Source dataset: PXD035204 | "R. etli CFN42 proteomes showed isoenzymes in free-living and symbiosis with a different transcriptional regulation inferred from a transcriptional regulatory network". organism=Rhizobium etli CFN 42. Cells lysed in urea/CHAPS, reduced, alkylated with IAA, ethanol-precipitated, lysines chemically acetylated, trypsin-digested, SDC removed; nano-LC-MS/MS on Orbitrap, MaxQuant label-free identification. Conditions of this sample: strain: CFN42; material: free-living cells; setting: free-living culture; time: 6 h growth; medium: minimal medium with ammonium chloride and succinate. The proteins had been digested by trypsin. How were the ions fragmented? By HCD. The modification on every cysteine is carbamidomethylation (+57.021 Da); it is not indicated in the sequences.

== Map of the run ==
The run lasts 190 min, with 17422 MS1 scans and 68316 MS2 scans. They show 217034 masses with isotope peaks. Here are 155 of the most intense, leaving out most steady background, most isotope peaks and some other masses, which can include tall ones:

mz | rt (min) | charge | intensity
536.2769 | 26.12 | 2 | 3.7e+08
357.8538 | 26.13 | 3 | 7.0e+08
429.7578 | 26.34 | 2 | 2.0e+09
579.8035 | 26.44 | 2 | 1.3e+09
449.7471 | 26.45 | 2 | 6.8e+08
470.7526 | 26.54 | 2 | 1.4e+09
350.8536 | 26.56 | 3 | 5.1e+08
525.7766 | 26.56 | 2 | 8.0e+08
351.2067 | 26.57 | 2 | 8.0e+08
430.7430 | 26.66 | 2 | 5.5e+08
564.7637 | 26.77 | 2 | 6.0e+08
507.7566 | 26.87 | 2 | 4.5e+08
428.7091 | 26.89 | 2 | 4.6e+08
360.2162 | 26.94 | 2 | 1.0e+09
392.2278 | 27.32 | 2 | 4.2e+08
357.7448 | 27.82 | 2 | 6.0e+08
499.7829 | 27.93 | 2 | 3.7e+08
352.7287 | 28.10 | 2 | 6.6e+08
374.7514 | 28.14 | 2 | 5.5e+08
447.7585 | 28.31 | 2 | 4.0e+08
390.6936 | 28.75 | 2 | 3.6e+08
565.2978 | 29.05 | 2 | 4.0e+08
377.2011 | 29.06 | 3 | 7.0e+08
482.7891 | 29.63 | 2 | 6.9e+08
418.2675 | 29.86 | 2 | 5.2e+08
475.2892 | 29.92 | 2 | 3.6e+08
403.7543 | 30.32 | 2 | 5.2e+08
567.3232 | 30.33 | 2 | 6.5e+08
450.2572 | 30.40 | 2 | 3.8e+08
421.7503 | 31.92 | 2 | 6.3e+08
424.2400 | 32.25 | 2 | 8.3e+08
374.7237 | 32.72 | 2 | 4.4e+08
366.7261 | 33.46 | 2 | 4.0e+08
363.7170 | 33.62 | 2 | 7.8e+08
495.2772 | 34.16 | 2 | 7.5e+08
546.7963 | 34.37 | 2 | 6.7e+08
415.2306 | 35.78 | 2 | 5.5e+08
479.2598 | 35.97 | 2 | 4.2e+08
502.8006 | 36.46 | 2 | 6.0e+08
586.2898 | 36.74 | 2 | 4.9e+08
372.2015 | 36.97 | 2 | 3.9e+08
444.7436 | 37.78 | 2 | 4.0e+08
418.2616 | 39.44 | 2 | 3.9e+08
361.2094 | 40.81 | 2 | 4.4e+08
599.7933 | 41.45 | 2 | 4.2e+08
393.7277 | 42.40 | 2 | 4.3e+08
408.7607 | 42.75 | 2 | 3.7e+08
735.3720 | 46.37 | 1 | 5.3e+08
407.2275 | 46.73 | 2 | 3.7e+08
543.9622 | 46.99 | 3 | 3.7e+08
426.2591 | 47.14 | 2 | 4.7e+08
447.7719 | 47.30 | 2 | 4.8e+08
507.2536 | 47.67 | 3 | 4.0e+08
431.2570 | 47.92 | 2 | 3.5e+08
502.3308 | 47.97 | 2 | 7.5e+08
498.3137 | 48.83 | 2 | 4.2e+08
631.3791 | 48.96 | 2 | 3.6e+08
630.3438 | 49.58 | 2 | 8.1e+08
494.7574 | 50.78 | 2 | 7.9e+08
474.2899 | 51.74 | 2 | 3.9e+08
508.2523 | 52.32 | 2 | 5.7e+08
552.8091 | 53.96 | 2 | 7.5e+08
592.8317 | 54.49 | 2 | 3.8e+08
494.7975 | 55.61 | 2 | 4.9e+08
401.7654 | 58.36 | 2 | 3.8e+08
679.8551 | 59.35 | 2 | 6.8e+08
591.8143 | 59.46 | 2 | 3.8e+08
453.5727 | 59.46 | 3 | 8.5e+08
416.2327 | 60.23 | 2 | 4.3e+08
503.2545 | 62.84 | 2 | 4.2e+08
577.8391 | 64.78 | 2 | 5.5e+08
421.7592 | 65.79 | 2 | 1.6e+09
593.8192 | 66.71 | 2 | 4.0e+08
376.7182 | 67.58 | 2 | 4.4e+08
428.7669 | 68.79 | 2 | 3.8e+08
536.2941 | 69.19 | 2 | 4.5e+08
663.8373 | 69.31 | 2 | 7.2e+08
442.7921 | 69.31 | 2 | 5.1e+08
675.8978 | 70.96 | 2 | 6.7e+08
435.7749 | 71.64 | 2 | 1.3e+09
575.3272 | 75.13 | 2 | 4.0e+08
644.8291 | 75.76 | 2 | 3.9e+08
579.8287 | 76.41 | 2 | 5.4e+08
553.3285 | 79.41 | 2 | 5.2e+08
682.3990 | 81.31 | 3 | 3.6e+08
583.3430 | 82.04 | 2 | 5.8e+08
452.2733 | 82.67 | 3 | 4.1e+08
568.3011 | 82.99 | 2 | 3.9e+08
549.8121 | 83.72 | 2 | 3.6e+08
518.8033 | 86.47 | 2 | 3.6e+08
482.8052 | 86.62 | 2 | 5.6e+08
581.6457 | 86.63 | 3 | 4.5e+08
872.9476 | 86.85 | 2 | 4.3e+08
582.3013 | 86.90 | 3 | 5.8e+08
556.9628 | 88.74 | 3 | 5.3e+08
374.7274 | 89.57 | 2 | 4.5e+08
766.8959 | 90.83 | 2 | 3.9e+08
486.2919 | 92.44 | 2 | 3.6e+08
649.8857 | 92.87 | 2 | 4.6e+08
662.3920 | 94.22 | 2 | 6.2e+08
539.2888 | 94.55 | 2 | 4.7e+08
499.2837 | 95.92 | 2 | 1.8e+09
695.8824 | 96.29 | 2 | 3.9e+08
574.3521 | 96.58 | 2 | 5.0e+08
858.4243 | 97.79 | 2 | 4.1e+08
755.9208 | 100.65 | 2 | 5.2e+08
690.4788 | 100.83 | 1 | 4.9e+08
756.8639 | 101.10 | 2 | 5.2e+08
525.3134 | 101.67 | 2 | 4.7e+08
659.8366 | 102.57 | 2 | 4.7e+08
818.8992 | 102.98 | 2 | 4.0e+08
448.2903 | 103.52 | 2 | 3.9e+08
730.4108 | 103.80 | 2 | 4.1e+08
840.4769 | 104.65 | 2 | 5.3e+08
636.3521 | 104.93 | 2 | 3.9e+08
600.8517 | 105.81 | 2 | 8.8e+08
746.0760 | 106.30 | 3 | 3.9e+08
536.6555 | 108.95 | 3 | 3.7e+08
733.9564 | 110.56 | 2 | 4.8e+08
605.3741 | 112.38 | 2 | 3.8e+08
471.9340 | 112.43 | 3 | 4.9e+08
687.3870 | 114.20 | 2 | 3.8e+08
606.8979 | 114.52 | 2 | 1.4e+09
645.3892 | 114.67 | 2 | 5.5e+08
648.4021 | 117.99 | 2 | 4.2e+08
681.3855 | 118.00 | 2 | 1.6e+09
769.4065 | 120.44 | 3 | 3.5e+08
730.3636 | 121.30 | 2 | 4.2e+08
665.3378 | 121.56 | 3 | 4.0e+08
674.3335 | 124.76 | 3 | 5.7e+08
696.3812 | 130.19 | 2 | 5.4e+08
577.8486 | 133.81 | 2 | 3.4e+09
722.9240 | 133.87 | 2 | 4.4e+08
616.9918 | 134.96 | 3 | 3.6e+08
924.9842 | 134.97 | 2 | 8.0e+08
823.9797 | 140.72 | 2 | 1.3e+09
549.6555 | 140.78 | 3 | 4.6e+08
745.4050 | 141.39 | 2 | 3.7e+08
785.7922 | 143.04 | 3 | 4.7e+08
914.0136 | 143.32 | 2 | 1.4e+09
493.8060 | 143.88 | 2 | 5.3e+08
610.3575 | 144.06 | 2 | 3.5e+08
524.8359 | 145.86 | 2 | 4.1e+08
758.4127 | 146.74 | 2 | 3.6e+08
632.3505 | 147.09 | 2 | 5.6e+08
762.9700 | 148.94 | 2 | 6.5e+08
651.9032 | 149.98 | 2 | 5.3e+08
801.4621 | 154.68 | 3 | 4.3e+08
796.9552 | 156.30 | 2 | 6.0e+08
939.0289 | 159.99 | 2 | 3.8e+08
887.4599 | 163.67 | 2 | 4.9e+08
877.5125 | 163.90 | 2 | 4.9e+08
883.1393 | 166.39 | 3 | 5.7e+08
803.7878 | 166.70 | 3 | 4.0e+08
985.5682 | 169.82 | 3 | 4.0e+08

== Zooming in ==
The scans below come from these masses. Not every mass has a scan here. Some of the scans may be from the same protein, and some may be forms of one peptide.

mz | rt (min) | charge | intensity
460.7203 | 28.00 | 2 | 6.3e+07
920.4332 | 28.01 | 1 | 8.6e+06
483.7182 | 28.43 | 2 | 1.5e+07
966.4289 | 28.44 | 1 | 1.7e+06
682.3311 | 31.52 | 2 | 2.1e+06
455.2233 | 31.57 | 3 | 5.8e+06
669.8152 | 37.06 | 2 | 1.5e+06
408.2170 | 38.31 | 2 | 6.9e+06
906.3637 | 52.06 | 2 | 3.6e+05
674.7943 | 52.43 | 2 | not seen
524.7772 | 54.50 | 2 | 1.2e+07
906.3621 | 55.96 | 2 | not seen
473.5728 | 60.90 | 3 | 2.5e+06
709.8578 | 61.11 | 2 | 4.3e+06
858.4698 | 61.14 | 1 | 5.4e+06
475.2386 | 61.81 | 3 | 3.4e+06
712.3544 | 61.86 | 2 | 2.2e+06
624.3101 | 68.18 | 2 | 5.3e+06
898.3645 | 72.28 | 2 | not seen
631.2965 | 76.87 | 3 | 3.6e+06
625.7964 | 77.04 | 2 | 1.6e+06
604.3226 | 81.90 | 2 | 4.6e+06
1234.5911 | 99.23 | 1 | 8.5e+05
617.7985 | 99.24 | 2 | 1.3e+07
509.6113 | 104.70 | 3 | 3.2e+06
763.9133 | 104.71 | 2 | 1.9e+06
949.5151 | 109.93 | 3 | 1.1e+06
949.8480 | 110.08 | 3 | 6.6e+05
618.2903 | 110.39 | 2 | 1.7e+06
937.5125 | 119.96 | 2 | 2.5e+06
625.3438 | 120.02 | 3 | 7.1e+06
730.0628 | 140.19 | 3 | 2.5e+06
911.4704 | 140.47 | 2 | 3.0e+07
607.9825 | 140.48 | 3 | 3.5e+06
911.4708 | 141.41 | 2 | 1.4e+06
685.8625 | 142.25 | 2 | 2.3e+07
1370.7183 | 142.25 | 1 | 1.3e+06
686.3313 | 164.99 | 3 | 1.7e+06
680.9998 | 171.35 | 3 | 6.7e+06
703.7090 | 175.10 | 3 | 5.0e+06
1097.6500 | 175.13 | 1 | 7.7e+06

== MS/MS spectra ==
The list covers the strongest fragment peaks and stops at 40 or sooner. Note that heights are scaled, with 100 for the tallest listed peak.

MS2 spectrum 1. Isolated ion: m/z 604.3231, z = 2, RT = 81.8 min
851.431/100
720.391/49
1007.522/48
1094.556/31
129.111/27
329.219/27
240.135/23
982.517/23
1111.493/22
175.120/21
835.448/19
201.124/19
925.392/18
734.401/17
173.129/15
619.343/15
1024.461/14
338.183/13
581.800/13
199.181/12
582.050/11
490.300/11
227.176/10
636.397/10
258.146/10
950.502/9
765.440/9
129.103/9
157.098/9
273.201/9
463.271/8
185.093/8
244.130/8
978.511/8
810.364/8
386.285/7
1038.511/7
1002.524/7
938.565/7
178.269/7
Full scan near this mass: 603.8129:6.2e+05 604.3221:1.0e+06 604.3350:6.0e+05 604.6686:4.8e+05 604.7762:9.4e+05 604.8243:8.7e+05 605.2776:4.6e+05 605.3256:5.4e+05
Interpreted peaks:
mz,ion
175.120,y1
490.300,y4
619.343,y5
720.391,y6
851.431,y7
950.502,y8
1007.522,y9
1094.556,y10
201.124,b2
258.146,b3
240.135,b3-H2O
173.129,a2
129.103,int(GV-CO)
157.098,int(GV)
244.130,int(SGV)
Best candidate: LSGVMTETTIR [near certain]
Source protein: GTPase HflX (hflX, Q2K8U5)

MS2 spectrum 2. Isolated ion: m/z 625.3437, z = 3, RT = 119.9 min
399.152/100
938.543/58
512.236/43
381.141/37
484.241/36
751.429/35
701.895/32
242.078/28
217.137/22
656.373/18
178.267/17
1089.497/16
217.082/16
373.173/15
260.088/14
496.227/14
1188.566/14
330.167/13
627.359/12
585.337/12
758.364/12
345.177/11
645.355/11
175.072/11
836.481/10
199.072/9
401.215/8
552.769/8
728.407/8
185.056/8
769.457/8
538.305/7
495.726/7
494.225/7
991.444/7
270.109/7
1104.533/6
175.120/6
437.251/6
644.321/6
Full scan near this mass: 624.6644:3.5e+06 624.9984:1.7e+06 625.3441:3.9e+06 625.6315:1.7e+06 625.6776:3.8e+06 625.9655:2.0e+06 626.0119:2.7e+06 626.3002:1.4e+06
Interpreted peaks:
mz,ion
175.120,y1
627.359,y5
728.407,y6
938.543,y8
538.305,y9²⁺
645.355,y11²⁺
701.895,y12²⁺
751.429,y13²⁺
836.481,y15²⁺
260.088,b3
373.173,b4
185.056,b2-H2O
242.078,b3-H2O
175.072,a2
345.177,a4
Best candidate: DSGLVIVDHPLTPVQQR [near certain]
Source protein: GTPase HflX (hflX, Q2K8U5)
Looks chimeric with: DPHHPYTAALLAALPER, charge 3, m/z 624.66; its peaks: y3 401.215, y5 585.337, y6 656.373, y7 769.457

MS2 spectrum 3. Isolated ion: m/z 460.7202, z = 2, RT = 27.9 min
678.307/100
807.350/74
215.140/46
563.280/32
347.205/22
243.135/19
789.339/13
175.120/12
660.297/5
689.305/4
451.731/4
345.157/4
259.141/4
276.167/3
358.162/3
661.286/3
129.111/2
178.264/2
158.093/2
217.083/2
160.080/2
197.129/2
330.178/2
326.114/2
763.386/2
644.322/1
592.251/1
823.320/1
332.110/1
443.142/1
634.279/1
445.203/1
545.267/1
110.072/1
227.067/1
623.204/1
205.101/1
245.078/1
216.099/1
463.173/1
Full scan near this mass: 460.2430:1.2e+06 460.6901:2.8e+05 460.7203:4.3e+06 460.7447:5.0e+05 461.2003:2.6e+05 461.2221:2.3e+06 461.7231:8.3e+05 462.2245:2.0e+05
Interpreted peaks:
mz,ion
175.120,y1
276.167,y2
347.205,y3
563.280,y5
678.307,y6
807.350,y7
243.135,b2
358.162,b3
158.093,y1-NH3
259.141,y2-NH3
330.178,y3-NH3
445.203,y4-NH3
545.267,y5-H2O
660.297,y6-H2O
661.286,y6-NH3
789.339,y7-H2O
215.140,a2
217.083,int(DT)
227.067,int(ED-H2O)
245.078,int(ED)
332.110,int(DTD)
Best candidate: IEDTDATR [near certain]
Source protein: Glutamate--tRNA ligase (gltX, Q2K425)

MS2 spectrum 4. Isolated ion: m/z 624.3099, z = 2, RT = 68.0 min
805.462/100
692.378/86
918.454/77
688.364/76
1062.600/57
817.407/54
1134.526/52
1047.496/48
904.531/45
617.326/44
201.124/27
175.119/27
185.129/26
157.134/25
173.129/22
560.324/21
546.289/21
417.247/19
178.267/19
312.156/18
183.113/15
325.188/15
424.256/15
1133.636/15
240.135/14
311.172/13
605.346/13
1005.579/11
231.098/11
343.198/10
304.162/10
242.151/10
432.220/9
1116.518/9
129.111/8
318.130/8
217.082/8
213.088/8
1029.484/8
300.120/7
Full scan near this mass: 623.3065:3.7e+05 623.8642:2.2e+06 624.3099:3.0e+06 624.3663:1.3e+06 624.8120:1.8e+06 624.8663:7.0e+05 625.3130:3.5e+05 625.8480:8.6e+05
Interpreted peaks:
mz,ion
175.119,y1
304.162,y2
417.247,y3
546.289,y4
617.326,y5
688.364,y6
817.407,y7
918.454,y8
1047.496,y9
1134.526,y10
201.124,b2
1029.484,y9-H2O
1116.518,y10-H2O
183.113,b2-H2O
312.156,b3-H2O
173.129,a2
213.088,int(ET-H2O)
217.082,int(SE)
231.098,int(ET)
300.120,int(SET-H2O)
318.130,int(SET)
Best candidate: LSETEAAELER [near certain]
Source protein: GTPase HflX (hflX, Q2K8U5)

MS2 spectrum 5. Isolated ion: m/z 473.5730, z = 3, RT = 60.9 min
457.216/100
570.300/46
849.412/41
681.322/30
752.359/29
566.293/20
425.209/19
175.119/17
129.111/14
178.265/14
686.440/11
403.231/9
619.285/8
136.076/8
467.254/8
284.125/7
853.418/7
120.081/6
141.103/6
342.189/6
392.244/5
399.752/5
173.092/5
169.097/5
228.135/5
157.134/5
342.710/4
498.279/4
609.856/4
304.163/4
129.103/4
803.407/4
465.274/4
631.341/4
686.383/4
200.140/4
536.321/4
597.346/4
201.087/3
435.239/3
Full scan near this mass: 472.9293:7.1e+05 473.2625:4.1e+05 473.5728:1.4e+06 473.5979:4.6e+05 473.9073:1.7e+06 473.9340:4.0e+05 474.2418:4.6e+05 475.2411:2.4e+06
Interpreted peaks:
mz,ion
175.119,y1
304.163,y2
403.231,y3
566.293,y4
681.322,y5
752.359,y6
849.412,y7
425.209,y7²⁺
342.189,b3
457.216,b4
570.300,b5
853.418,b8
141.103,int(PA-CO)
169.097,int(PA)
284.125,int(PAD)
136.076,immonium Y
Best candidate: RGQDLPADYVER [near certain]
Source protein: SGNH hydrolase-type esterase domain-containing protein (RHE_CH00759, Q2KC63)

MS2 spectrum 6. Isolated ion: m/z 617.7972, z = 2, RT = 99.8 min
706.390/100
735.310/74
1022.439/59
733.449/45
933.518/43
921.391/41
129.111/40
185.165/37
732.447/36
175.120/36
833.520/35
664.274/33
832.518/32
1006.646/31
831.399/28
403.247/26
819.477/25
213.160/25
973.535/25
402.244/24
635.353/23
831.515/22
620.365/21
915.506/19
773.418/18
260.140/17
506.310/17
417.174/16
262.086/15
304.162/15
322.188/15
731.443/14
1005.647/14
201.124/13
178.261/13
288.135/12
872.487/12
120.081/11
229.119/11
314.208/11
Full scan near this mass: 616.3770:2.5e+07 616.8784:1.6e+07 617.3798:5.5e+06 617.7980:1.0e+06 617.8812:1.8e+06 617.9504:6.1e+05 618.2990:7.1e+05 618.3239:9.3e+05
Interpreted peaks:
mz,ion
175.120,y1
664.274,y5
735.310,y6
921.391,y7
1022.439,y8
213.160,b2
314.208,b3
185.165,a2
Best candidate: VLTWAMENDR [near certain]
Source protein: Glutamate--tRNA ligase (gltX, Q2K425)
Looks chimeric with: SSQNIAEFAIR, charge 2, m/z 618.32; its peaks: b4 417.174, y4 506.310, y5 635.353, y6 706.390, y7 819.477, y8 933.518

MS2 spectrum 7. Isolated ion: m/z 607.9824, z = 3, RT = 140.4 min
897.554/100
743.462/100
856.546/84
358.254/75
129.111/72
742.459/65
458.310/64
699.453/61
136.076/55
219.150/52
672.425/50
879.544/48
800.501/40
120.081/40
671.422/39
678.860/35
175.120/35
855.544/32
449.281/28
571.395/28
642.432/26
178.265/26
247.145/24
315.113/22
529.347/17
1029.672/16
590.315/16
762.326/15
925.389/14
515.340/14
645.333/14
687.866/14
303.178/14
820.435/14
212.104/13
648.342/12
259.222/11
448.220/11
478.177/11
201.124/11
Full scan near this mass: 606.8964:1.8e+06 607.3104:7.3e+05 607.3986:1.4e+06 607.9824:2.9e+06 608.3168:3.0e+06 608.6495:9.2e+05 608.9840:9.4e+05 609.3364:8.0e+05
Interpreted peaks:
mz,ion
175.120,y1
458.310,y4
571.395,y5
642.432,y6
699.453,y7
800.501,y8
897.554,y9
449.281,y9²⁺
687.866,y13²⁺
247.145,b2
448.220,b4
762.326,b7
925.389,b8
879.544,y9-H2O
678.860,y13-H2O²⁺
219.150,a2
212.104,int(NP)
315.113,int(PGC)
478.177,int(PGCY)
120.081,immonium F
136.076,immonium Y
Best candidate: FVSNPGCYPTGAIGLIR [near certain]
Source protein: N-acetyl-gamma-glutamyl-phosphate reductase (argC, Q2K9W7)

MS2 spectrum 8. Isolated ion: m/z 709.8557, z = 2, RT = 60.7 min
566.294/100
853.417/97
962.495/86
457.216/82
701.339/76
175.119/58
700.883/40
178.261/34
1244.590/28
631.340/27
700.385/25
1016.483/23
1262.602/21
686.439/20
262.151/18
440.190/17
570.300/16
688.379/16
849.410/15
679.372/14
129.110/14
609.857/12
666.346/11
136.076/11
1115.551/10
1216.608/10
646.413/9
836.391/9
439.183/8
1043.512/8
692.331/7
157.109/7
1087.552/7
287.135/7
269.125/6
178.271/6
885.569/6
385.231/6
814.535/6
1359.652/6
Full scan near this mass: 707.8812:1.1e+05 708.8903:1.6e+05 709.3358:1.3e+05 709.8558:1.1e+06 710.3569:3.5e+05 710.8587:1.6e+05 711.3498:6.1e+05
The same neutral mass as scan 5, at another charge and at about the same time. The peaks in common include that scan's b4, b5, b8, y1, y4 and y7.
Interpreted peaks:
mz,ion
175.119,y1
566.294,y4
849.410,y7
962.495,y8
1262.602,y11
457.216,b4
570.300,b5
853.417,b8
1016.483,b9
1115.551,b10
1244.590,b11
157.109,y1-H2O
287.135,y2-NH3
440.190,b4-NH3
836.391,b8-NH3
1087.552,a10
701.339,precursor-NH3²⁺
136.076,immonium Y
Best candidate: RGQDLPADYVER [near certain]
Source protein: SGNH hydrolase-type esterase domain-containing protein (RHE_CH00759, Q2KC63)

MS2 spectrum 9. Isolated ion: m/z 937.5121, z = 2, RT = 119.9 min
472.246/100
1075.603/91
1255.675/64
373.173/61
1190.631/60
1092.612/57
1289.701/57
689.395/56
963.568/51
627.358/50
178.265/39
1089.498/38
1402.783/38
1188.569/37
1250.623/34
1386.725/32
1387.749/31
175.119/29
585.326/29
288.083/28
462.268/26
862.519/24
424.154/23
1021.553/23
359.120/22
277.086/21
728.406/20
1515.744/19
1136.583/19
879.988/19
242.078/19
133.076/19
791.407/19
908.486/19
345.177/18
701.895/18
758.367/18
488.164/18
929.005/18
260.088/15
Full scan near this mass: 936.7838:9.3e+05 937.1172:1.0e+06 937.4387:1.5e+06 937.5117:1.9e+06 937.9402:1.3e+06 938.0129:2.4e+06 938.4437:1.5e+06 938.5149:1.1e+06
Same neutral mass as scan 2, at another charge and at about the same time. Recurring here: scan 2's b3, b4, y1, y5, y6 and y12²⁺.
Interpreted peaks:
mz,ion
175.119,y1
627.358,y5
728.406,y6
1075.603,y9
1190.631,y10
1289.701,y11
1402.783,y12
701.895,y12²⁺
260.088,b3
373.173,b4
472.246,b5
585.326,b6
242.078,b3-H2O
345.177,a4
929.005,precursor-NH3²⁺
Best candidate: DSGLVIVDHPLTPVQQR [near certain]
Source protein: GTPase HflX (hflX, Q2K8U5)

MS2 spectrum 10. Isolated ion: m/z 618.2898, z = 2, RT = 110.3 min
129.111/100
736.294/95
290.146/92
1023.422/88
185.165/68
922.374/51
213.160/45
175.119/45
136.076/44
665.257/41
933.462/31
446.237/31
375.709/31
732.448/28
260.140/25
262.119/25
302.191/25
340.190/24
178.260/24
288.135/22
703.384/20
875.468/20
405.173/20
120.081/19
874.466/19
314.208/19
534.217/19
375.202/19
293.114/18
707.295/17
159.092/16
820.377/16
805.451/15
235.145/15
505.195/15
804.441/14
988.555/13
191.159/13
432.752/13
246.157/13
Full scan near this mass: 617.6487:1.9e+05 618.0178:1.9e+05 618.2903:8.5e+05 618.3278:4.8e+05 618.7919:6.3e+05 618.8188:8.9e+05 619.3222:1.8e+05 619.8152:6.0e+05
Relative to scan 6, this peptide measures about 0.99 Da heavier. Recurring here: that scan's b2, b3 and y1. Shifted by that mass: that scan's y5 to 665.257, y6 to 736.294, y7 to 922.374, y8 to 1023.422.
Interpreted peaks:
mz,ion
175.119,y1
290.146,y2
405.173,y3
534.217,y4
665.257,y5
736.294,y6
922.374,y7
1023.422,y8
213.160,b2
314.208,b3
185.165,a2
260.140,int(TW-CO)
288.135,int(TW)
159.092,immonium W
Best candidate: VLTWAMEN[Deamidated]DR [near certain]
Source protein: Glutamate--tRNA ligase (gltX, Q2K425)

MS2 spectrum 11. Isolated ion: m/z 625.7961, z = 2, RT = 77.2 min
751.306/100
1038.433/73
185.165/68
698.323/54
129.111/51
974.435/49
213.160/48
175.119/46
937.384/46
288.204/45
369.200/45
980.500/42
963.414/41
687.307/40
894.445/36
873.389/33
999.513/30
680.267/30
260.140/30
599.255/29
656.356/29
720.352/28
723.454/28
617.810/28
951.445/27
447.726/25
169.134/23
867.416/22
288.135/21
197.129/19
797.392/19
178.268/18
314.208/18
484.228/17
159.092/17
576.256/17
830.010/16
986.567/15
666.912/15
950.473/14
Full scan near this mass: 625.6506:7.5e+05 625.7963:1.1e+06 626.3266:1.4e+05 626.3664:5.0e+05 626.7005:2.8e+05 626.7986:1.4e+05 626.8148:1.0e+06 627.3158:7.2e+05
Relative to scan 6, the neutral mass is about 16.00 Da heavier. Shared peaks include that scan's b2, b3 and y1. Moved by the same mass: scan 6's y5 to 680.267, y6 to 751.306, y7 to 937.384, y8 to 1038.433.
Interpreted peaks:
mz,ion
175.119,y1
680.267,y5
751.306,y6
937.384,y7
1038.433,y8
213.160,b2
314.208,b3
687.307,y6-CH4SO
873.389,y7-CH4SO
974.435,y8-CH4SO
185.165,a2
159.092,immonium W
Best candidate: VLTWAM[Oxidation]ENDR [near certain]
Source protein: Glutamate--tRNA ligase (gltX, Q2K425)

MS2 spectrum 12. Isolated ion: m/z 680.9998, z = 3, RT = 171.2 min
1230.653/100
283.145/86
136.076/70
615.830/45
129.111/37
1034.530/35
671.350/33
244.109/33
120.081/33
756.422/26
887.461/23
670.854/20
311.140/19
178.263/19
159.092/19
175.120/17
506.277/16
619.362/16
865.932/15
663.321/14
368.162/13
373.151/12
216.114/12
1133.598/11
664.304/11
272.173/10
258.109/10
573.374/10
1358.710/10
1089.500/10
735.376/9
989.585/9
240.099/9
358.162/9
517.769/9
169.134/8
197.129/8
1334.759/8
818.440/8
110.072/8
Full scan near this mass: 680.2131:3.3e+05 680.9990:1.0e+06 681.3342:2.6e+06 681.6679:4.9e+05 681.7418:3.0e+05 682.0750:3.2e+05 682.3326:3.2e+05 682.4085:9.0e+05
Interpreted peaks:
mz,ion
175.120,y1
506.277,y4
619.362,y5
756.422,y6
887.461,y7
1034.530,y8
517.769,y8²⁺
1133.598,y9
1230.653,y10
615.830,y10²⁺
1358.710,y11
865.932,y14²⁺
311.140,b2
368.162,b3
670.854,y11-H2O²⁺
671.350,y11-NH3²⁺
735.376,y12-H2O²⁺
283.145,a2
169.134,int(PV-CO)
197.129,int(PV)
216.114,int(GW-CO)
240.099,int(EQ-H2O)
244.109,int(GW)
258.109,int(EQ)
373.151,int(GWE)
110.072,immonium H
120.081,immonium F
136.076,immonium Y
159.092,immonium W
Best candidate: YFGWEQPVFMHLSLMR [near certain]
Source protein: Glutamate--tRNA ligase (gltX, Q2K425)

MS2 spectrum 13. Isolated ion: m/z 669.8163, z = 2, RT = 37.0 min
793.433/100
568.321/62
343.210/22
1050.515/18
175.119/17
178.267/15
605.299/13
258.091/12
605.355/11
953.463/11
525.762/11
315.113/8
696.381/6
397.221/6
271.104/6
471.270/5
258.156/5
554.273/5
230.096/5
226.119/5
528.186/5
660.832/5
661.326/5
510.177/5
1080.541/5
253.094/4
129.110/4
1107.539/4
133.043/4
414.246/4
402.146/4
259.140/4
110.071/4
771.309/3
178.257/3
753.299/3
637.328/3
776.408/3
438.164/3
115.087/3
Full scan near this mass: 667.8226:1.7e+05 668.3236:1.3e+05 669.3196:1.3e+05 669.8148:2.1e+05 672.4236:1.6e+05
Interpreted peaks:
mz,ion
175.119,y1
343.210,y3
414.246,y4
471.270,y5
568.321,y6
696.381,y7
793.433,y8
397.221,y8²⁺
953.463,y9
1050.515,y10
525.762,y10²⁺
1107.539,y11
554.273,y11²⁺
771.309,b8
776.408,y8-NH3
271.104,b4-H2O
528.186,b6-H2O
753.299,b8-H2O
226.119,int(PQ)
230.096,int(PC-CO)
258.091,int(PC)
315.113,int(GPC)
402.146,int(SGPC)
133.043,immonium C(cam)
Best candidate: GSSGPCPQPGAPAR [near certain]
Source protein: Probable transcriptional regulator protein, LacI family (RHE_PC00100, Q2K1E6)

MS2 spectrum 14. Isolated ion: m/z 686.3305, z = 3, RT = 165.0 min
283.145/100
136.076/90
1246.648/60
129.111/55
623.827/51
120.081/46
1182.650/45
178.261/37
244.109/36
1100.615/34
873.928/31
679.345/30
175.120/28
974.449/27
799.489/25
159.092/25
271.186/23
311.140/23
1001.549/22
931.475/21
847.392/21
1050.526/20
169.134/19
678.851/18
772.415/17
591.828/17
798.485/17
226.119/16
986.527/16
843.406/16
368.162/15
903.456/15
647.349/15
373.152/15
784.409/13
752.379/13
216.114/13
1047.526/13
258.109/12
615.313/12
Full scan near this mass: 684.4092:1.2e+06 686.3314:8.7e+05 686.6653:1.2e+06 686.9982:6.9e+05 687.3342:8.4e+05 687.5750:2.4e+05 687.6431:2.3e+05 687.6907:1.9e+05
Compared with scan 12, the neutral mass is about 15.99 Da heavier. Recurring here: scan 12's b2, b3 and y1. Moved by the same mass, divided by the ion's charge: that scan's y6 to 772.415, y7 to 903.456, y8 to 1050.526, y10 to 1246.648, y10²⁺ to 623.827.
Interpreted peaks:
mz,ion
175.120,y1
772.415,y6
903.456,y7
1050.526,y8
1246.648,y10
623.827,y10²⁺
752.379,y12²⁺
873.928,y14²⁺
311.140,b2
368.162,b3
986.527,y8-CH4SO
1182.650,y10-CH4SO
591.828,y10-CH4SO²⁺
615.313,y10-NH3²⁺
678.851,y11-H2O²⁺
679.345,y11-NH3²⁺
283.145,a2
216.114,int(GW-CO)
226.119,int(QP)
244.109,int(GW)
258.109,int(EQ)
373.152,int(GWE)
120.081,immonium F
136.076,immonium Y
159.092,immonium W
Best candidate: YFGWEQPVFMHLSLM[Oxidation]R [very likely]
Source protein: Glutamate--tRNA ligase (gltX, Q2K425)

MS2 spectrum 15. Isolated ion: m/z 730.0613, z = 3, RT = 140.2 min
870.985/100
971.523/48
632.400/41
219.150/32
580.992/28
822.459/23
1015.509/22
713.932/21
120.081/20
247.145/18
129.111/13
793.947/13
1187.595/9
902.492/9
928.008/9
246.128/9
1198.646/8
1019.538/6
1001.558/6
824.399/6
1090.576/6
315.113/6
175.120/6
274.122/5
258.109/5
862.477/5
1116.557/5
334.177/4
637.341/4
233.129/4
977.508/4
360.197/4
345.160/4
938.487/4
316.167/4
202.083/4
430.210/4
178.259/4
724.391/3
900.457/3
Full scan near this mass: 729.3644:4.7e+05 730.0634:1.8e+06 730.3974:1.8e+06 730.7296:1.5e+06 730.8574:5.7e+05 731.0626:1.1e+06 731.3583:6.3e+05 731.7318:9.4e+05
Compared with scan 7, the neutral mass is about 366.24 Da heavier. The peaks in common include that scan's b2 and y1. Moved by the same mass, divided by the ion's charge: that scan's y9²⁺ to 632.400 (y12²⁺ here), y13²⁺ to 870.985 (y16²⁺ here).
Interpreted peaks:
mz,ion
175.120,y1
632.400,y12²⁺
713.932,y13²⁺
793.947,y14²⁺
822.459,y15²⁺
870.985,y16²⁺
928.008,y17²⁺
971.523,y18²⁺
247.145,b2
334.177,b3
862.477,y16-NH3²⁺
316.167,b3-H2O
430.210,b4-H2O
219.150,a2
724.391,precursor-NH3³⁺
202.083,int(SN)
315.113,int(PGC)
120.081,immonium F
Best candidate: FVSNPGCYPTGAIGLIRPLR [very likely]
Source protein: N-acetyl-gamma-glutamyl-phosphate reductase (argC, Q2K9W7)

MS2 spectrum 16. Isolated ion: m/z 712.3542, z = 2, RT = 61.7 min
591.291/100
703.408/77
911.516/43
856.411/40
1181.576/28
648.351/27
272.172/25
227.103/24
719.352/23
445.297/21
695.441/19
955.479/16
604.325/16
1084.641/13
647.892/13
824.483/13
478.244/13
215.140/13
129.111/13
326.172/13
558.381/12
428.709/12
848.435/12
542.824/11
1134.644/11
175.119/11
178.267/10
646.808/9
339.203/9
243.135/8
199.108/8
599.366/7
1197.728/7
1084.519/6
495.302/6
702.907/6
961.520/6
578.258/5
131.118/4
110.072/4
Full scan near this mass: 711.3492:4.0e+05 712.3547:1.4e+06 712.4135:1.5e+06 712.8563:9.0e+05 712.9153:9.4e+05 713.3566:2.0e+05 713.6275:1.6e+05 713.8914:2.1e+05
Interpreted peaks:
mz,ion
175.119,y1
604.325,y5
719.352,y6
856.411,y7
428.709,y7²⁺
955.479,y8
478.244,y8²⁺
1084.519,y9
1181.576,y10
591.291,y10²⁺
243.135,b2
646.808,y11-H2O²⁺
215.140,a2
199.108,int(EP-CO)
227.103,int(EP)
326.172,int(PEV)
578.258,int(PEVHD)
110.072,immonium H
Best candidate: LEPEVHDAMVQR [near certain]
Source protein: GTPase HflX (hflX, Q2K8U5)

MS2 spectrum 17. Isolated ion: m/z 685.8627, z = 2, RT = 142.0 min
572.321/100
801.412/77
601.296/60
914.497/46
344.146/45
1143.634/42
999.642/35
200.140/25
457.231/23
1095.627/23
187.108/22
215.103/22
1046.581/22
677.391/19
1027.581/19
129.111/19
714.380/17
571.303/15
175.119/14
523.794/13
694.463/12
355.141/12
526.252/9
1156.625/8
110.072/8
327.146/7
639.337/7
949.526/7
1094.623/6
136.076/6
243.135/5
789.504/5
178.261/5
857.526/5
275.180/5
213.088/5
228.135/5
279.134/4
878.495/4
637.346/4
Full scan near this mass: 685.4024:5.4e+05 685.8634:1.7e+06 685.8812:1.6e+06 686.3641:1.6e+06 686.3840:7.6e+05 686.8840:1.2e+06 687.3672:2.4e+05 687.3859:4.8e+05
Interpreted peaks:
mz,ion
175.119,y1
601.296,y5
714.380,y6
801.412,y7
914.497,y8
1027.581,y9
1156.625,y10
215.103,b2
344.146,b3
457.231,b4
639.337,b6-H2O
187.108,a2
243.135,int(EL)
Best candidate: DVELLSIPEAER [near certain]
Source protein: N-acetyl-gamma-glutamyl-phosphate reductase (argC, Q2K9W7)

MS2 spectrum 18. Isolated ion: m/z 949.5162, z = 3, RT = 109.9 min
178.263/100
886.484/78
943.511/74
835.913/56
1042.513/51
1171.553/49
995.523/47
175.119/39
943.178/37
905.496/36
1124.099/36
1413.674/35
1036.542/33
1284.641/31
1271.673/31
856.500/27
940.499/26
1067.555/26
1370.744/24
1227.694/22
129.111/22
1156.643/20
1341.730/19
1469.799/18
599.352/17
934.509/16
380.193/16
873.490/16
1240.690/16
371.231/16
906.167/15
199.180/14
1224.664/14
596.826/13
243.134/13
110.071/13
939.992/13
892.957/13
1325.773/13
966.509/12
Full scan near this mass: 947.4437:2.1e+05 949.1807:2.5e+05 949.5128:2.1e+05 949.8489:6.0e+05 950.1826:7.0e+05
Interpreted peaks:
mz,ion
175.119,y1
856.500,y8
1271.673,y13
905.496,y18²⁺
1124.099,y22²⁺
906.167,y26³⁺
243.134,b2
599.352,b5
1036.542,b9
596.826,b10²⁺
995.523,b19²⁺
943.178,precursor-H2O³⁺
943.511,precursor-NH3³⁺
Best candidate: ELLSRPPQDRPTAIAAASDQQAIGALR isolated at M+1 [very likely]
Source protein: Probable transcriptional regulator protein, LacI family (RHE_PC00100, Q2K1E6)

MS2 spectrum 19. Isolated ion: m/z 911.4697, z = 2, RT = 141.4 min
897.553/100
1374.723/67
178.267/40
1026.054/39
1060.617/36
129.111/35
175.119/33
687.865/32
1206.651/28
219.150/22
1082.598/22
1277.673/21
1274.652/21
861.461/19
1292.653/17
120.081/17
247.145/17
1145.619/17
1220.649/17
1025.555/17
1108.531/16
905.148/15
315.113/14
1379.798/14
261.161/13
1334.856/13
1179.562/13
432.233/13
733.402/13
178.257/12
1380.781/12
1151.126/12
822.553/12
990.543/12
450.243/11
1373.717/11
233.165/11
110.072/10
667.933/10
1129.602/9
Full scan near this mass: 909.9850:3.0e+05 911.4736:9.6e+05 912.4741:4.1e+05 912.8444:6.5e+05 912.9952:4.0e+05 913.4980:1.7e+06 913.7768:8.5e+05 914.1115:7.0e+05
The same neutral mass as scan 7, at another charge. Recurring here: scan 7's b2, y1, y9 and y13²⁺.
Interpreted peaks:
mz,ion
175.119,y1
897.553,y9
1060.617,y10
1220.649,y11
1277.673,y12
1374.723,y13
687.865,y13²⁺
247.145,b2
219.150,a2
315.113,int(PGC)
120.081,immonium F
Best candidate: FVSNPGCYPTGAIGLIR [very likely]
Source protein: N-acetyl-gamma-glutamyl-phosphate reductase (argC, Q2K9W7)

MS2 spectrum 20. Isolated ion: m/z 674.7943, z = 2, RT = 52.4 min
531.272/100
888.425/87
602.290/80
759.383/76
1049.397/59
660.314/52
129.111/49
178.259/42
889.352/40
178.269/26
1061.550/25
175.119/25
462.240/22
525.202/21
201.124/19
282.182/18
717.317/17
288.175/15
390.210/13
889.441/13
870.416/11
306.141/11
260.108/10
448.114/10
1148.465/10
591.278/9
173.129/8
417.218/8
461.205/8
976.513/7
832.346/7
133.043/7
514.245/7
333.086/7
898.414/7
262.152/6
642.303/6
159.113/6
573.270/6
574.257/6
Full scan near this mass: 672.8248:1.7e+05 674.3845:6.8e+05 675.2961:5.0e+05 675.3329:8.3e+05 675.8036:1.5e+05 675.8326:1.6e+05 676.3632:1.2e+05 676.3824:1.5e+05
Interpreted peaks:
mz,ion
175.119,y1
262.152,y2
390.210,y3
602.290,y5
717.317,y6
832.346,y7
1049.397,y9
525.202,y9²⁺
1148.465,y10
201.124,b2
282.182,b3-H2O
173.129,a2
333.086,int(CGD)
448.114,int(CGDD)
133.043,immonium C(cam)
Best candidate: LSVCGDDPDQSR [near certain]
Source protein: Hypothetical conserved protein (RHE_CH02296, Q2K7W0)

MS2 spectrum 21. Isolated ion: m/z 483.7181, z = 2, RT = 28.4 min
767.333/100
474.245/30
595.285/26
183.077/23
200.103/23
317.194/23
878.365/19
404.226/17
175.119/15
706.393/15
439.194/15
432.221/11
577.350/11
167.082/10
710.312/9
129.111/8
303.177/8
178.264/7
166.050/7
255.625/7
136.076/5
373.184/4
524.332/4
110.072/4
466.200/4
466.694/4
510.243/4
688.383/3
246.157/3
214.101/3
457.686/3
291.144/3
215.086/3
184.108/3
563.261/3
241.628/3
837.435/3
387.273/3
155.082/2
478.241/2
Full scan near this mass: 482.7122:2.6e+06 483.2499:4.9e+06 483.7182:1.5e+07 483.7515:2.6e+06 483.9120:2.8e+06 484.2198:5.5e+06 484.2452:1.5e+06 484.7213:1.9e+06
Interpreted peaks:
mz,ion
175.119,y1
246.157,y2
317.194,y3
432.221,y4
595.285,y5
710.312,y6
767.333,y7
200.103,b2
878.365,y8-NH3
439.194,y8-H2O²⁺
183.077,b2-NH3
136.076,immonium Y
Best candidate: AQGDYDAAR [near certain]
Source protein: Probable oxidoreductase protein, short-chain-dehydrogenase (SDR) superfamily (RHE_PE00431, Q2JZW7)
Looks chimeric with: RTDHAETDHLVR, charge 3, m/z 483.91; its peaks: b3 373.184, y3 387.273, b4 510.243, y4 524.332

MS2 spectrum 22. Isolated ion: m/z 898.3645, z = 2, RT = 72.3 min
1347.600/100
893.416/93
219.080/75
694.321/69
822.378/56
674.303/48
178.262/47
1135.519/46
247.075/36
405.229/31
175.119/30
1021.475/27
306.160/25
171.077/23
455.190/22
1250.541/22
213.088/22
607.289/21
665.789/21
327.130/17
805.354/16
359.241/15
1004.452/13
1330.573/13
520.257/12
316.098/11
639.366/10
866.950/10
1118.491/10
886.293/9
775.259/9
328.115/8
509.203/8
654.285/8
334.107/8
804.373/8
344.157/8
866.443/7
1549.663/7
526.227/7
Interpreted peaks:
mz,ion
175.119,y1
306.160,y2
405.229,y3
520.257,y4
607.289,y5
694.321,y6
822.378,y7
893.416,y8
1021.475,y9
1135.519,y10
1250.541,y11
1347.600,y12
674.303,y12²⁺
1549.663,y14
247.075,b2
334.107,b3
775.259,b7
804.373,y7-H2O
805.354,y7-NH3
1004.452,y9-NH3
1118.491,y10-NH3
1330.573,y12-NH3
665.789,y12-NH3²⁺
316.098,b3-H2O
886.293,b8-NH3
219.080,a2
213.088,int(DP)
327.130,int(PDN)
328.115,int(DPD)
455.190,int(PDNQ)
526.227,int(PDNQA)
654.285,int(PDNQAQ)
Best candidate: DMSDPDNQAQSSDVMR [near certain]
Source protein: GTPase HflX (hflX, Q2K8U5)

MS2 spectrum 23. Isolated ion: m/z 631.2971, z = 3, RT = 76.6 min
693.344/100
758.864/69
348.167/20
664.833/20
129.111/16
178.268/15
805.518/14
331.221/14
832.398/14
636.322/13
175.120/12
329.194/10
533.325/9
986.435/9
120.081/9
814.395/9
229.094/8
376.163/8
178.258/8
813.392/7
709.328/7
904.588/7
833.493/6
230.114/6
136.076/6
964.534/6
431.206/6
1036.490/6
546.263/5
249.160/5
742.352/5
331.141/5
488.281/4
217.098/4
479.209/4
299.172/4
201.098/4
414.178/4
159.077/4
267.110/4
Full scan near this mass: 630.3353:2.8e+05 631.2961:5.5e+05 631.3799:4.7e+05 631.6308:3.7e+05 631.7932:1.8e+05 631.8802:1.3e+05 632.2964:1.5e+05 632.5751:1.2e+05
Interpreted peaks:
mz,ion
175.120,y1
331.221,y2
636.322,y11²⁺
664.833,y12²⁺
693.344,y13²⁺
758.864,y14²⁺
832.398,y15²⁺
229.094,b4
376.163,b5
201.098,a4
348.167,a5
230.114,int(TQ)
120.081,immonium F
Best candidate: GGGGFMGGPGETQIEADRR [very likely]
Source protein: GTPase HflX (hflX, Q2K8U5)

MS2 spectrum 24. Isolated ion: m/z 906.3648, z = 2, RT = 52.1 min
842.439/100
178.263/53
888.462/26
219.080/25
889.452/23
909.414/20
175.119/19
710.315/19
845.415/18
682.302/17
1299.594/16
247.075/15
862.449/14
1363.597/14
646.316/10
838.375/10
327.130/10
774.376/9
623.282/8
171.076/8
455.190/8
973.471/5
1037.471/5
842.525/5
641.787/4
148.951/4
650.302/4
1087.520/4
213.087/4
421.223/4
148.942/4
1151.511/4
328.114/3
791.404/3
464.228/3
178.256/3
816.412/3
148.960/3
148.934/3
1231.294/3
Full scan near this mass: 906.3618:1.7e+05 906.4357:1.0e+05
Compared with scan 22, the neutral mass is about 16.00 Da heavier. The peaks in common include scan 22's b2 and y1. Shifted by that mass: scan 22's y3 to 421.223, y5 to 623.282, y6 to 710.315, y7 to 838.375, y8 to 909.414.
Interpreted peaks:
mz,ion
175.119,y1
421.223,y3
623.282,y5
710.315,y6
838.375,y7
909.414,y8
1037.471,y9
1151.511,y10
1363.597,y12
682.302,y12²⁺
247.075,b2
646.316,y6-CH4SO
774.376,y7-CH4SO
845.415,y8-CH4SO
973.471,y9-CH4SO
1087.520,y10-CH4SO
1299.594,y12-CH4SO
650.302,y12-CH4SO²⁺
219.080,a2
327.130,int(PDN)
328.114,int(DPD)
455.190,int(PDNQ)
Best candidate: DMSDPDNQAQSSDVM[Oxidation]R [near certain]
Source protein: GTPase HflX (hflX, Q2K8U5)

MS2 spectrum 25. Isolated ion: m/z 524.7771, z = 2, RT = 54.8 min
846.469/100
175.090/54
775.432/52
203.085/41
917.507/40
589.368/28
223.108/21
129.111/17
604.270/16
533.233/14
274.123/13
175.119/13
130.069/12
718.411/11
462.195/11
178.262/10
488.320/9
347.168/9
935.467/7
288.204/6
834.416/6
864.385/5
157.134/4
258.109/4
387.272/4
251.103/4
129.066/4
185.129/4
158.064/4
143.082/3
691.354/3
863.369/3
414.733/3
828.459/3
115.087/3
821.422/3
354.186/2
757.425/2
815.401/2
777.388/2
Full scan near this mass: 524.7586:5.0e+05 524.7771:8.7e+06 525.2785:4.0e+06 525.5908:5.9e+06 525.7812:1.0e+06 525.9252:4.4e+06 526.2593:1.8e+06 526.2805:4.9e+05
Interpreted peaks:
mz,ion
175.119,y1
288.204,y2
387.272,y3
488.320,y4
589.368,y5
718.411,y6
775.432,y7
846.469,y8
917.507,y9
203.085,b2
274.123,b3
757.425,y7-H2O
828.459,y8-H2O
414.733,y8-H2O²⁺
175.090,a2
115.087,int(AA-CO)
129.066,int(AG)
143.082,int(AA)
258.109,int(AGE)
Best candidate: MAAGETTVIR [near certain]
Source protein: Glutamate--tRNA ligase (gltX, Q2K425)

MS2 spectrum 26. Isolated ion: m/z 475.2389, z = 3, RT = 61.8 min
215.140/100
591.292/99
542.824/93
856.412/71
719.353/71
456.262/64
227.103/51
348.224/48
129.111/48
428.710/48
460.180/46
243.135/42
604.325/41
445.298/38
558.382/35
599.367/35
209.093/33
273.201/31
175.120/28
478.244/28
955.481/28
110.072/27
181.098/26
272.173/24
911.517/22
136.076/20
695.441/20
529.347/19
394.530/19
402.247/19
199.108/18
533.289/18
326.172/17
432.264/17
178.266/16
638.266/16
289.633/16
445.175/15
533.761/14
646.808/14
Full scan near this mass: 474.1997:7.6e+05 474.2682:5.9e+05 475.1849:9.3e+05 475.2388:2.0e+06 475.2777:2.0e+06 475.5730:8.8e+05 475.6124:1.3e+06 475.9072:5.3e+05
The same neutral mass as scan 16, at another charge and at about the same time. Recurring here: that scan's y1, y5, y6, y7, y7²⁺, y8, y8²⁺ and y10²⁺.
Interpreted peaks:
mz,ion
175.120,y1
402.247,y3
533.289,y4
604.325,y5
719.353,y6
856.412,y7
428.710,y7²⁺
955.481,y8
478.244,y8²⁺
591.292,y10²⁺
394.530,y10³⁺
243.135,b2
533.761,y9-H2O²⁺
646.808,y11-H2O²⁺
215.140,a2
199.108,int(EP-CO)
209.093,int(EP-H2O)
227.103,int(EP)
326.172,int(PEV)
110.072,immonium H
Best candidate: LEPEVHDAMVQR [near certain]
Source protein: GTPase HflX (hflX, Q2K8U5)

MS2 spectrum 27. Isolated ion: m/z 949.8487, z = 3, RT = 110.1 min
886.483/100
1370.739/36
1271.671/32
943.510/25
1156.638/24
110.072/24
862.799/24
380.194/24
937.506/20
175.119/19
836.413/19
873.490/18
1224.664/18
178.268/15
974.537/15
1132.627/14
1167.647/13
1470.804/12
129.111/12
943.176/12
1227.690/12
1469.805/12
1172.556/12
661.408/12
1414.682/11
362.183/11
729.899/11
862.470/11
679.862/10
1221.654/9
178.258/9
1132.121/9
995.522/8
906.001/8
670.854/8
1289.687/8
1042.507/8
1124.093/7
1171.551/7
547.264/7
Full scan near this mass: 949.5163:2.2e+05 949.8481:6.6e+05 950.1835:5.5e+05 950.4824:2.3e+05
Interpreted peaks:
mz,ion
175.119,y1
1271.671,y13
1124.093,y22²⁺
1289.687,b11
995.522,b19²⁺
943.176,precursor-H2O³⁺
943.510,precursor-NH3³⁺
Best candidate: ELLSRPPQDRPTAIAAASDQQAIGALR isolated at M+2 [toss-up]
Source protein: Probable transcriptional regulator protein, LacI family (RHE_PC00100, Q2K1E6), if the peptide is right

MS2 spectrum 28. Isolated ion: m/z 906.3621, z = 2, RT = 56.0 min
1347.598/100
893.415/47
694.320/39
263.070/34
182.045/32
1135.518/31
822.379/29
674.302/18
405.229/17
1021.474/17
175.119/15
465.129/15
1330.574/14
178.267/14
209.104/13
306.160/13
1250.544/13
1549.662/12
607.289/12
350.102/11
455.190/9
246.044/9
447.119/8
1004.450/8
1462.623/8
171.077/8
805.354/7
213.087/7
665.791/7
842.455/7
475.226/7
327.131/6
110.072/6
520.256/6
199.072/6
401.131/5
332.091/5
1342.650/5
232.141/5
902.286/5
Against scan 22, this peptide measures about 16.00 Da heavier. The peaks in common include that scan's y7, y8, y9, y10, y11, y12, y12²⁺ and y14. Moved by the same mass: that scan's b2 to 263.070, b3 to 350.102.
Interpreted peaks:
mz,ion
175.119,y1
306.160,y2
405.229,y3
520.256,y4
607.289,y5
694.320,y6
822.379,y7
893.415,y8
1021.474,y9
1135.518,y10
1250.544,y11
1347.598,y12
674.302,y12²⁺
1462.623,y13
1549.662,y14
263.070,b2
350.102,b3
465.129,b4
805.354,y7-NH3
1004.450,y9-NH3
1330.574,y12-NH3
665.791,y12-NH3²⁺
199.072,b2-CH4SO
332.091,b3-H2O
401.131,b4-CH4SO
447.119,b4-H2O
902.286,b8-NH3
213.087,int(DP)
327.131,int(PDN)
455.190,int(PDNQ)
Best candidate: DM[Oxidation]SDPDNQAQSSDVMR [near certain]
Source protein: GTPase HflX (hflX, Q2K8U5)

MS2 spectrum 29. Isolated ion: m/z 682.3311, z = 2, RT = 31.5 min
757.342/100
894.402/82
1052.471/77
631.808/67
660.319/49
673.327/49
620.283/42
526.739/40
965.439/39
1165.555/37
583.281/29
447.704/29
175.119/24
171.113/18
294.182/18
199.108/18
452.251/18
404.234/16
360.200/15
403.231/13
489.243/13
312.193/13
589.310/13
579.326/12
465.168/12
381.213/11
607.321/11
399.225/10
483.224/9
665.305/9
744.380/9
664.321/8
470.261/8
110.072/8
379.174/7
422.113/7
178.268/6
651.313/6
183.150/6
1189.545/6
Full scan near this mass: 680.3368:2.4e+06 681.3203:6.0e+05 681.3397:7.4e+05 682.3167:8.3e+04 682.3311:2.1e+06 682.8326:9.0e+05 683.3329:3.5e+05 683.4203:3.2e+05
Interpreted peaks:
mz,ion
175.119,y1
360.200,y3
489.243,y4
620.283,y5
757.342,y6
379.174,y6²⁺
894.402,y7
447.704,y7²⁺
965.439,y8
483.224,y8²⁺
1052.471,y9
526.739,y9²⁺
1165.555,y10
583.281,y10²⁺
631.808,y11²⁺
199.108,b2
312.193,b3
399.225,b4
470.261,b5
607.321,b6
744.380,b7
1189.545,b11
294.182,b3-H2O
381.213,b4-H2O
452.251,b5-H2O
589.310,b6-H2O
171.113,a2
579.326,a6
673.327,precursor-H2O²⁺
110.072,immonium H
Best candidate: TPLSAHHMENAR [near certain]
Source protein: Hypothetical conserved protein (RHE_CH01595, Q2K9T9)

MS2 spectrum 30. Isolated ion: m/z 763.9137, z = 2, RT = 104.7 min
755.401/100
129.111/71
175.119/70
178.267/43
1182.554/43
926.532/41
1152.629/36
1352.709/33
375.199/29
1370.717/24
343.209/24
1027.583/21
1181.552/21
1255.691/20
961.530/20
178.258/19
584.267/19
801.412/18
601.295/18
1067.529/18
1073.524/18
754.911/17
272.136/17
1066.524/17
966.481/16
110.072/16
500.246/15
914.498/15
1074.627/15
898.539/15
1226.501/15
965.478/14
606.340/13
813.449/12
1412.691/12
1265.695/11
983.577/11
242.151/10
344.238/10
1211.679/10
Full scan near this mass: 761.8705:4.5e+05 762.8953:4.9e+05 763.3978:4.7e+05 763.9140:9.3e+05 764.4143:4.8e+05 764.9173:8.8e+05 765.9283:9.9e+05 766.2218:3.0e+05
Against scan 17, the neutral mass is about 156.10 Da heavier. Recurring here: scan 17's y1, y5, y7, y8 and y9. Moved by the same mass: that scan's b3 to 500.246 (b4 here).
Interpreted peaks:
mz,ion
175.119,y1
375.199,y3
601.295,y5
801.412,y7
914.498,y8
1027.583,y9
1255.691,y11
1370.717,y12
272.136,b2
500.246,b4
813.449,b7
926.532,b8
1152.629,b10
1352.709,b12
584.267,y5-NH3
343.209,a3
898.539,a8
754.911,precursor-H2O²⁺
755.401,precursor-NH3²⁺
Best candidate: RDVELLSIPEAER [near certain]
Source protein: N-acetyl-gamma-glutamyl-phosphate reductase (argC, Q2K9W7)

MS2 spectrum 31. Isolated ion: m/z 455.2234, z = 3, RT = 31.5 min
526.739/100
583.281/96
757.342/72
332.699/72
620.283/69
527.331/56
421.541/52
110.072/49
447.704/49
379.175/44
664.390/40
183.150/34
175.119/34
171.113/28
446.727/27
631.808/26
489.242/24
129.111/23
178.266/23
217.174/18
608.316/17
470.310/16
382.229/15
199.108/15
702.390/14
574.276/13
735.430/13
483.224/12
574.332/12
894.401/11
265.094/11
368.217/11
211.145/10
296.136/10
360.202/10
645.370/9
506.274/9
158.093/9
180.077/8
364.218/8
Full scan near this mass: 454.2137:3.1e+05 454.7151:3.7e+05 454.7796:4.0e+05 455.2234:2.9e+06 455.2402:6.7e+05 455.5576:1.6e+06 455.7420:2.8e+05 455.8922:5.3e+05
Same neutral mass as scan 29, in a different charge state and at about the same time. Recurring here: that scan's y6, y6²⁺, y7, y7²⁺, y8²⁺, y9²⁺, y10²⁺ and y11²⁺.
Interpreted peaks:
mz,ion
175.119,y1
360.202,y3
489.242,y4
620.283,y5
757.342,y6
379.175,y6²⁺
894.401,y7
447.704,y7²⁺
483.224,y8²⁺
526.739,y9²⁺
583.281,y10²⁺
631.808,y11²⁺
421.541,y11³⁺
199.108,b2
158.093,y1-NH3
574.276,y10-H2O²⁺
171.113,a2
183.150,int(PL-CO)
211.145,int(PL)
296.136,int(SAH)
506.274,int(PLSAH)
110.072,immonium H
Best candidate: TPLSAHHMENAR [near certain]
Source protein: Hypothetical conserved protein (RHE_CH01595, Q2K9T9)

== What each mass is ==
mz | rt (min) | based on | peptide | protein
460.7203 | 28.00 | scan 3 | IEDTDATR | gltX
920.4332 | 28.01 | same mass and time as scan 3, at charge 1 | IEDTDATR | gltX
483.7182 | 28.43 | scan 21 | AQGDYDAAR | Probable oxidoreductase protein, short-chain-dehydrogenase (SDR) superfamily (Q2JZW7)
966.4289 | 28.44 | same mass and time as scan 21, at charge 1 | AQGDYDAAR | Probable oxidoreductase protein, short-chain-dehydrogenase (SDR) superfamily (Q2JZW7)
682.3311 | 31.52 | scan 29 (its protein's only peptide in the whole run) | TPLSAHHMENAR | Hypothetical conserved protein (Q2K9T9) (rests on one peptide)
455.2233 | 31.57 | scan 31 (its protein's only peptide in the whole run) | TPLSAHHMENAR | Hypothetical conserved protein (Q2K9T9) (rests on one peptide)
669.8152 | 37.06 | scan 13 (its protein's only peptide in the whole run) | GSSGPCPQPGAPAR | Probable transcriptional regulator protein, LacI family (Q2K1E6) (rests on one peptide)
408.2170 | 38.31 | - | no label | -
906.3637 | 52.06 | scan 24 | DMSDPDNQAQSSDVM[Oxidation]R | hflX
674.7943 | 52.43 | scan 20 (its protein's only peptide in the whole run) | LSVCGDDPDQSR | Hypothetical conserved protein (Q2K7W0) (rests on one peptide)
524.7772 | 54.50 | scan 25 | MAAGETTVIR | gltX
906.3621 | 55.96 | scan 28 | DM[Oxidation]SDPDNQAQSSDVMR | hflX
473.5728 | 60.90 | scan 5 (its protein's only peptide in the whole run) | RGQDLPADYVER | SGNH hydrolase-type esterase domain-containing protein (Q2KC63) (rests on one peptide)
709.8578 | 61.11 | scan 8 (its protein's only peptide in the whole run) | RGQDLPADYVER | SGNH hydrolase-type esterase domain-containing protein (Q2KC63) (rests on one peptide)
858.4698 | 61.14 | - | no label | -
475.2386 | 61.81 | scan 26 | LEPEVHDAMVQR | hflX
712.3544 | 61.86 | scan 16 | LEPEVHDAMVQR | hflX
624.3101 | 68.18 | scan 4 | LSETEAAELER | hflX
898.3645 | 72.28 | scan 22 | DMSDPDNQAQSSDVMR | hflX
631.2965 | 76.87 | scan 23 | GGGGFMGGPGETQIEADRR | hflX
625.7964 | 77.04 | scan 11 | VLTWAM[Oxidation]ENDR | gltX
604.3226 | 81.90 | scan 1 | LSGVMTETTIR | hflX
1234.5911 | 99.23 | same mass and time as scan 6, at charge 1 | VLTWAMENDR | gltX
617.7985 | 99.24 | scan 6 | VLTWAMENDR | gltX
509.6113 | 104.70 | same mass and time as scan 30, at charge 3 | RDVELLSIPEAER | argC
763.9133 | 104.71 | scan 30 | RDVELLSIPEAER | argC
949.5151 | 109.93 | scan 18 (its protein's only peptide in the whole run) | ELLSRPPQDRPTAIAAASDQQAIGALR isolated at M+1 | Probable transcriptional regulator protein, LacI family (Q2K1E6) (rests on one peptide)
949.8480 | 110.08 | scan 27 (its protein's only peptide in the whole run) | ELLSRPPQDRPTAIAAASDQQAIGALR isolated at M+2 (uncertain) | Probable transcriptional regulator protein, LacI family (Q2K1E6), if the peptide is right (rests on one peptide)
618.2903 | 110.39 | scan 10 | VLTWAMEN[Deamidated]DR | gltX
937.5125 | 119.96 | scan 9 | DSGLVIVDHPLTPVQQR | hflX
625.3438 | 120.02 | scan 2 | DSGLVIVDHPLTPVQQR | hflX
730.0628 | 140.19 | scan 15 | FVSNPGCYPTGAIGLIRPLR | argC
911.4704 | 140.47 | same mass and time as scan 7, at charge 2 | FVSNPGCYPTGAIGLIR | argC
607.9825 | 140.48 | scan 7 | FVSNPGCYPTGAIGLIR | argC
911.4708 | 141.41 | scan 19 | FVSNPGCYPTGAIGLIR | argC
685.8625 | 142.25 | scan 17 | DVELLSIPEAER | argC
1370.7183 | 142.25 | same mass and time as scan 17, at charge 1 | DVELLSIPEAER | argC
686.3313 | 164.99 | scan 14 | YFGWEQPVFMHLSLM[Oxidation]R | gltX
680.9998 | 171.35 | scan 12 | YFGWEQPVFMHLSLMR | gltX
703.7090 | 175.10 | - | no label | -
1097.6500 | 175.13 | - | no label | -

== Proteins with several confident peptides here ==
- Scans 1, 2, 4, 9, 16, 22, 23, 24, 26 and 28: 6 peptides of GTPase HflX (hflX, Q2K8U5). These scans cover residues 78-94, 152-170, 290-305, 331-342, 371-381 and 416-426 of its 441 residues.
- Scans 3, 6, 10, 11, 12, 14 and 25: 4 peptides of Glutamate--tRNA ligase (gltX, Q2K425). These scans cover residues 48-55, 152-161, 236-251 and 345-354 of its 488 residues.
- Scans 7, 15, 17, 19 and 30: 4 peptides of N-acetyl-gamma-glutamyl-phosphate reductase (argC, Q2K9W7). These scans cover residues 26-38 and 111-130 of its 310 residues.
- Scans 13 and 18: 2 peptides of Probable transcriptional regulator protein, LacI family (RHE_PC00100, Q2K1E6). These scans cover residues 227-253 and 322-335 of its 346 residues. Scan 27 may belong here too.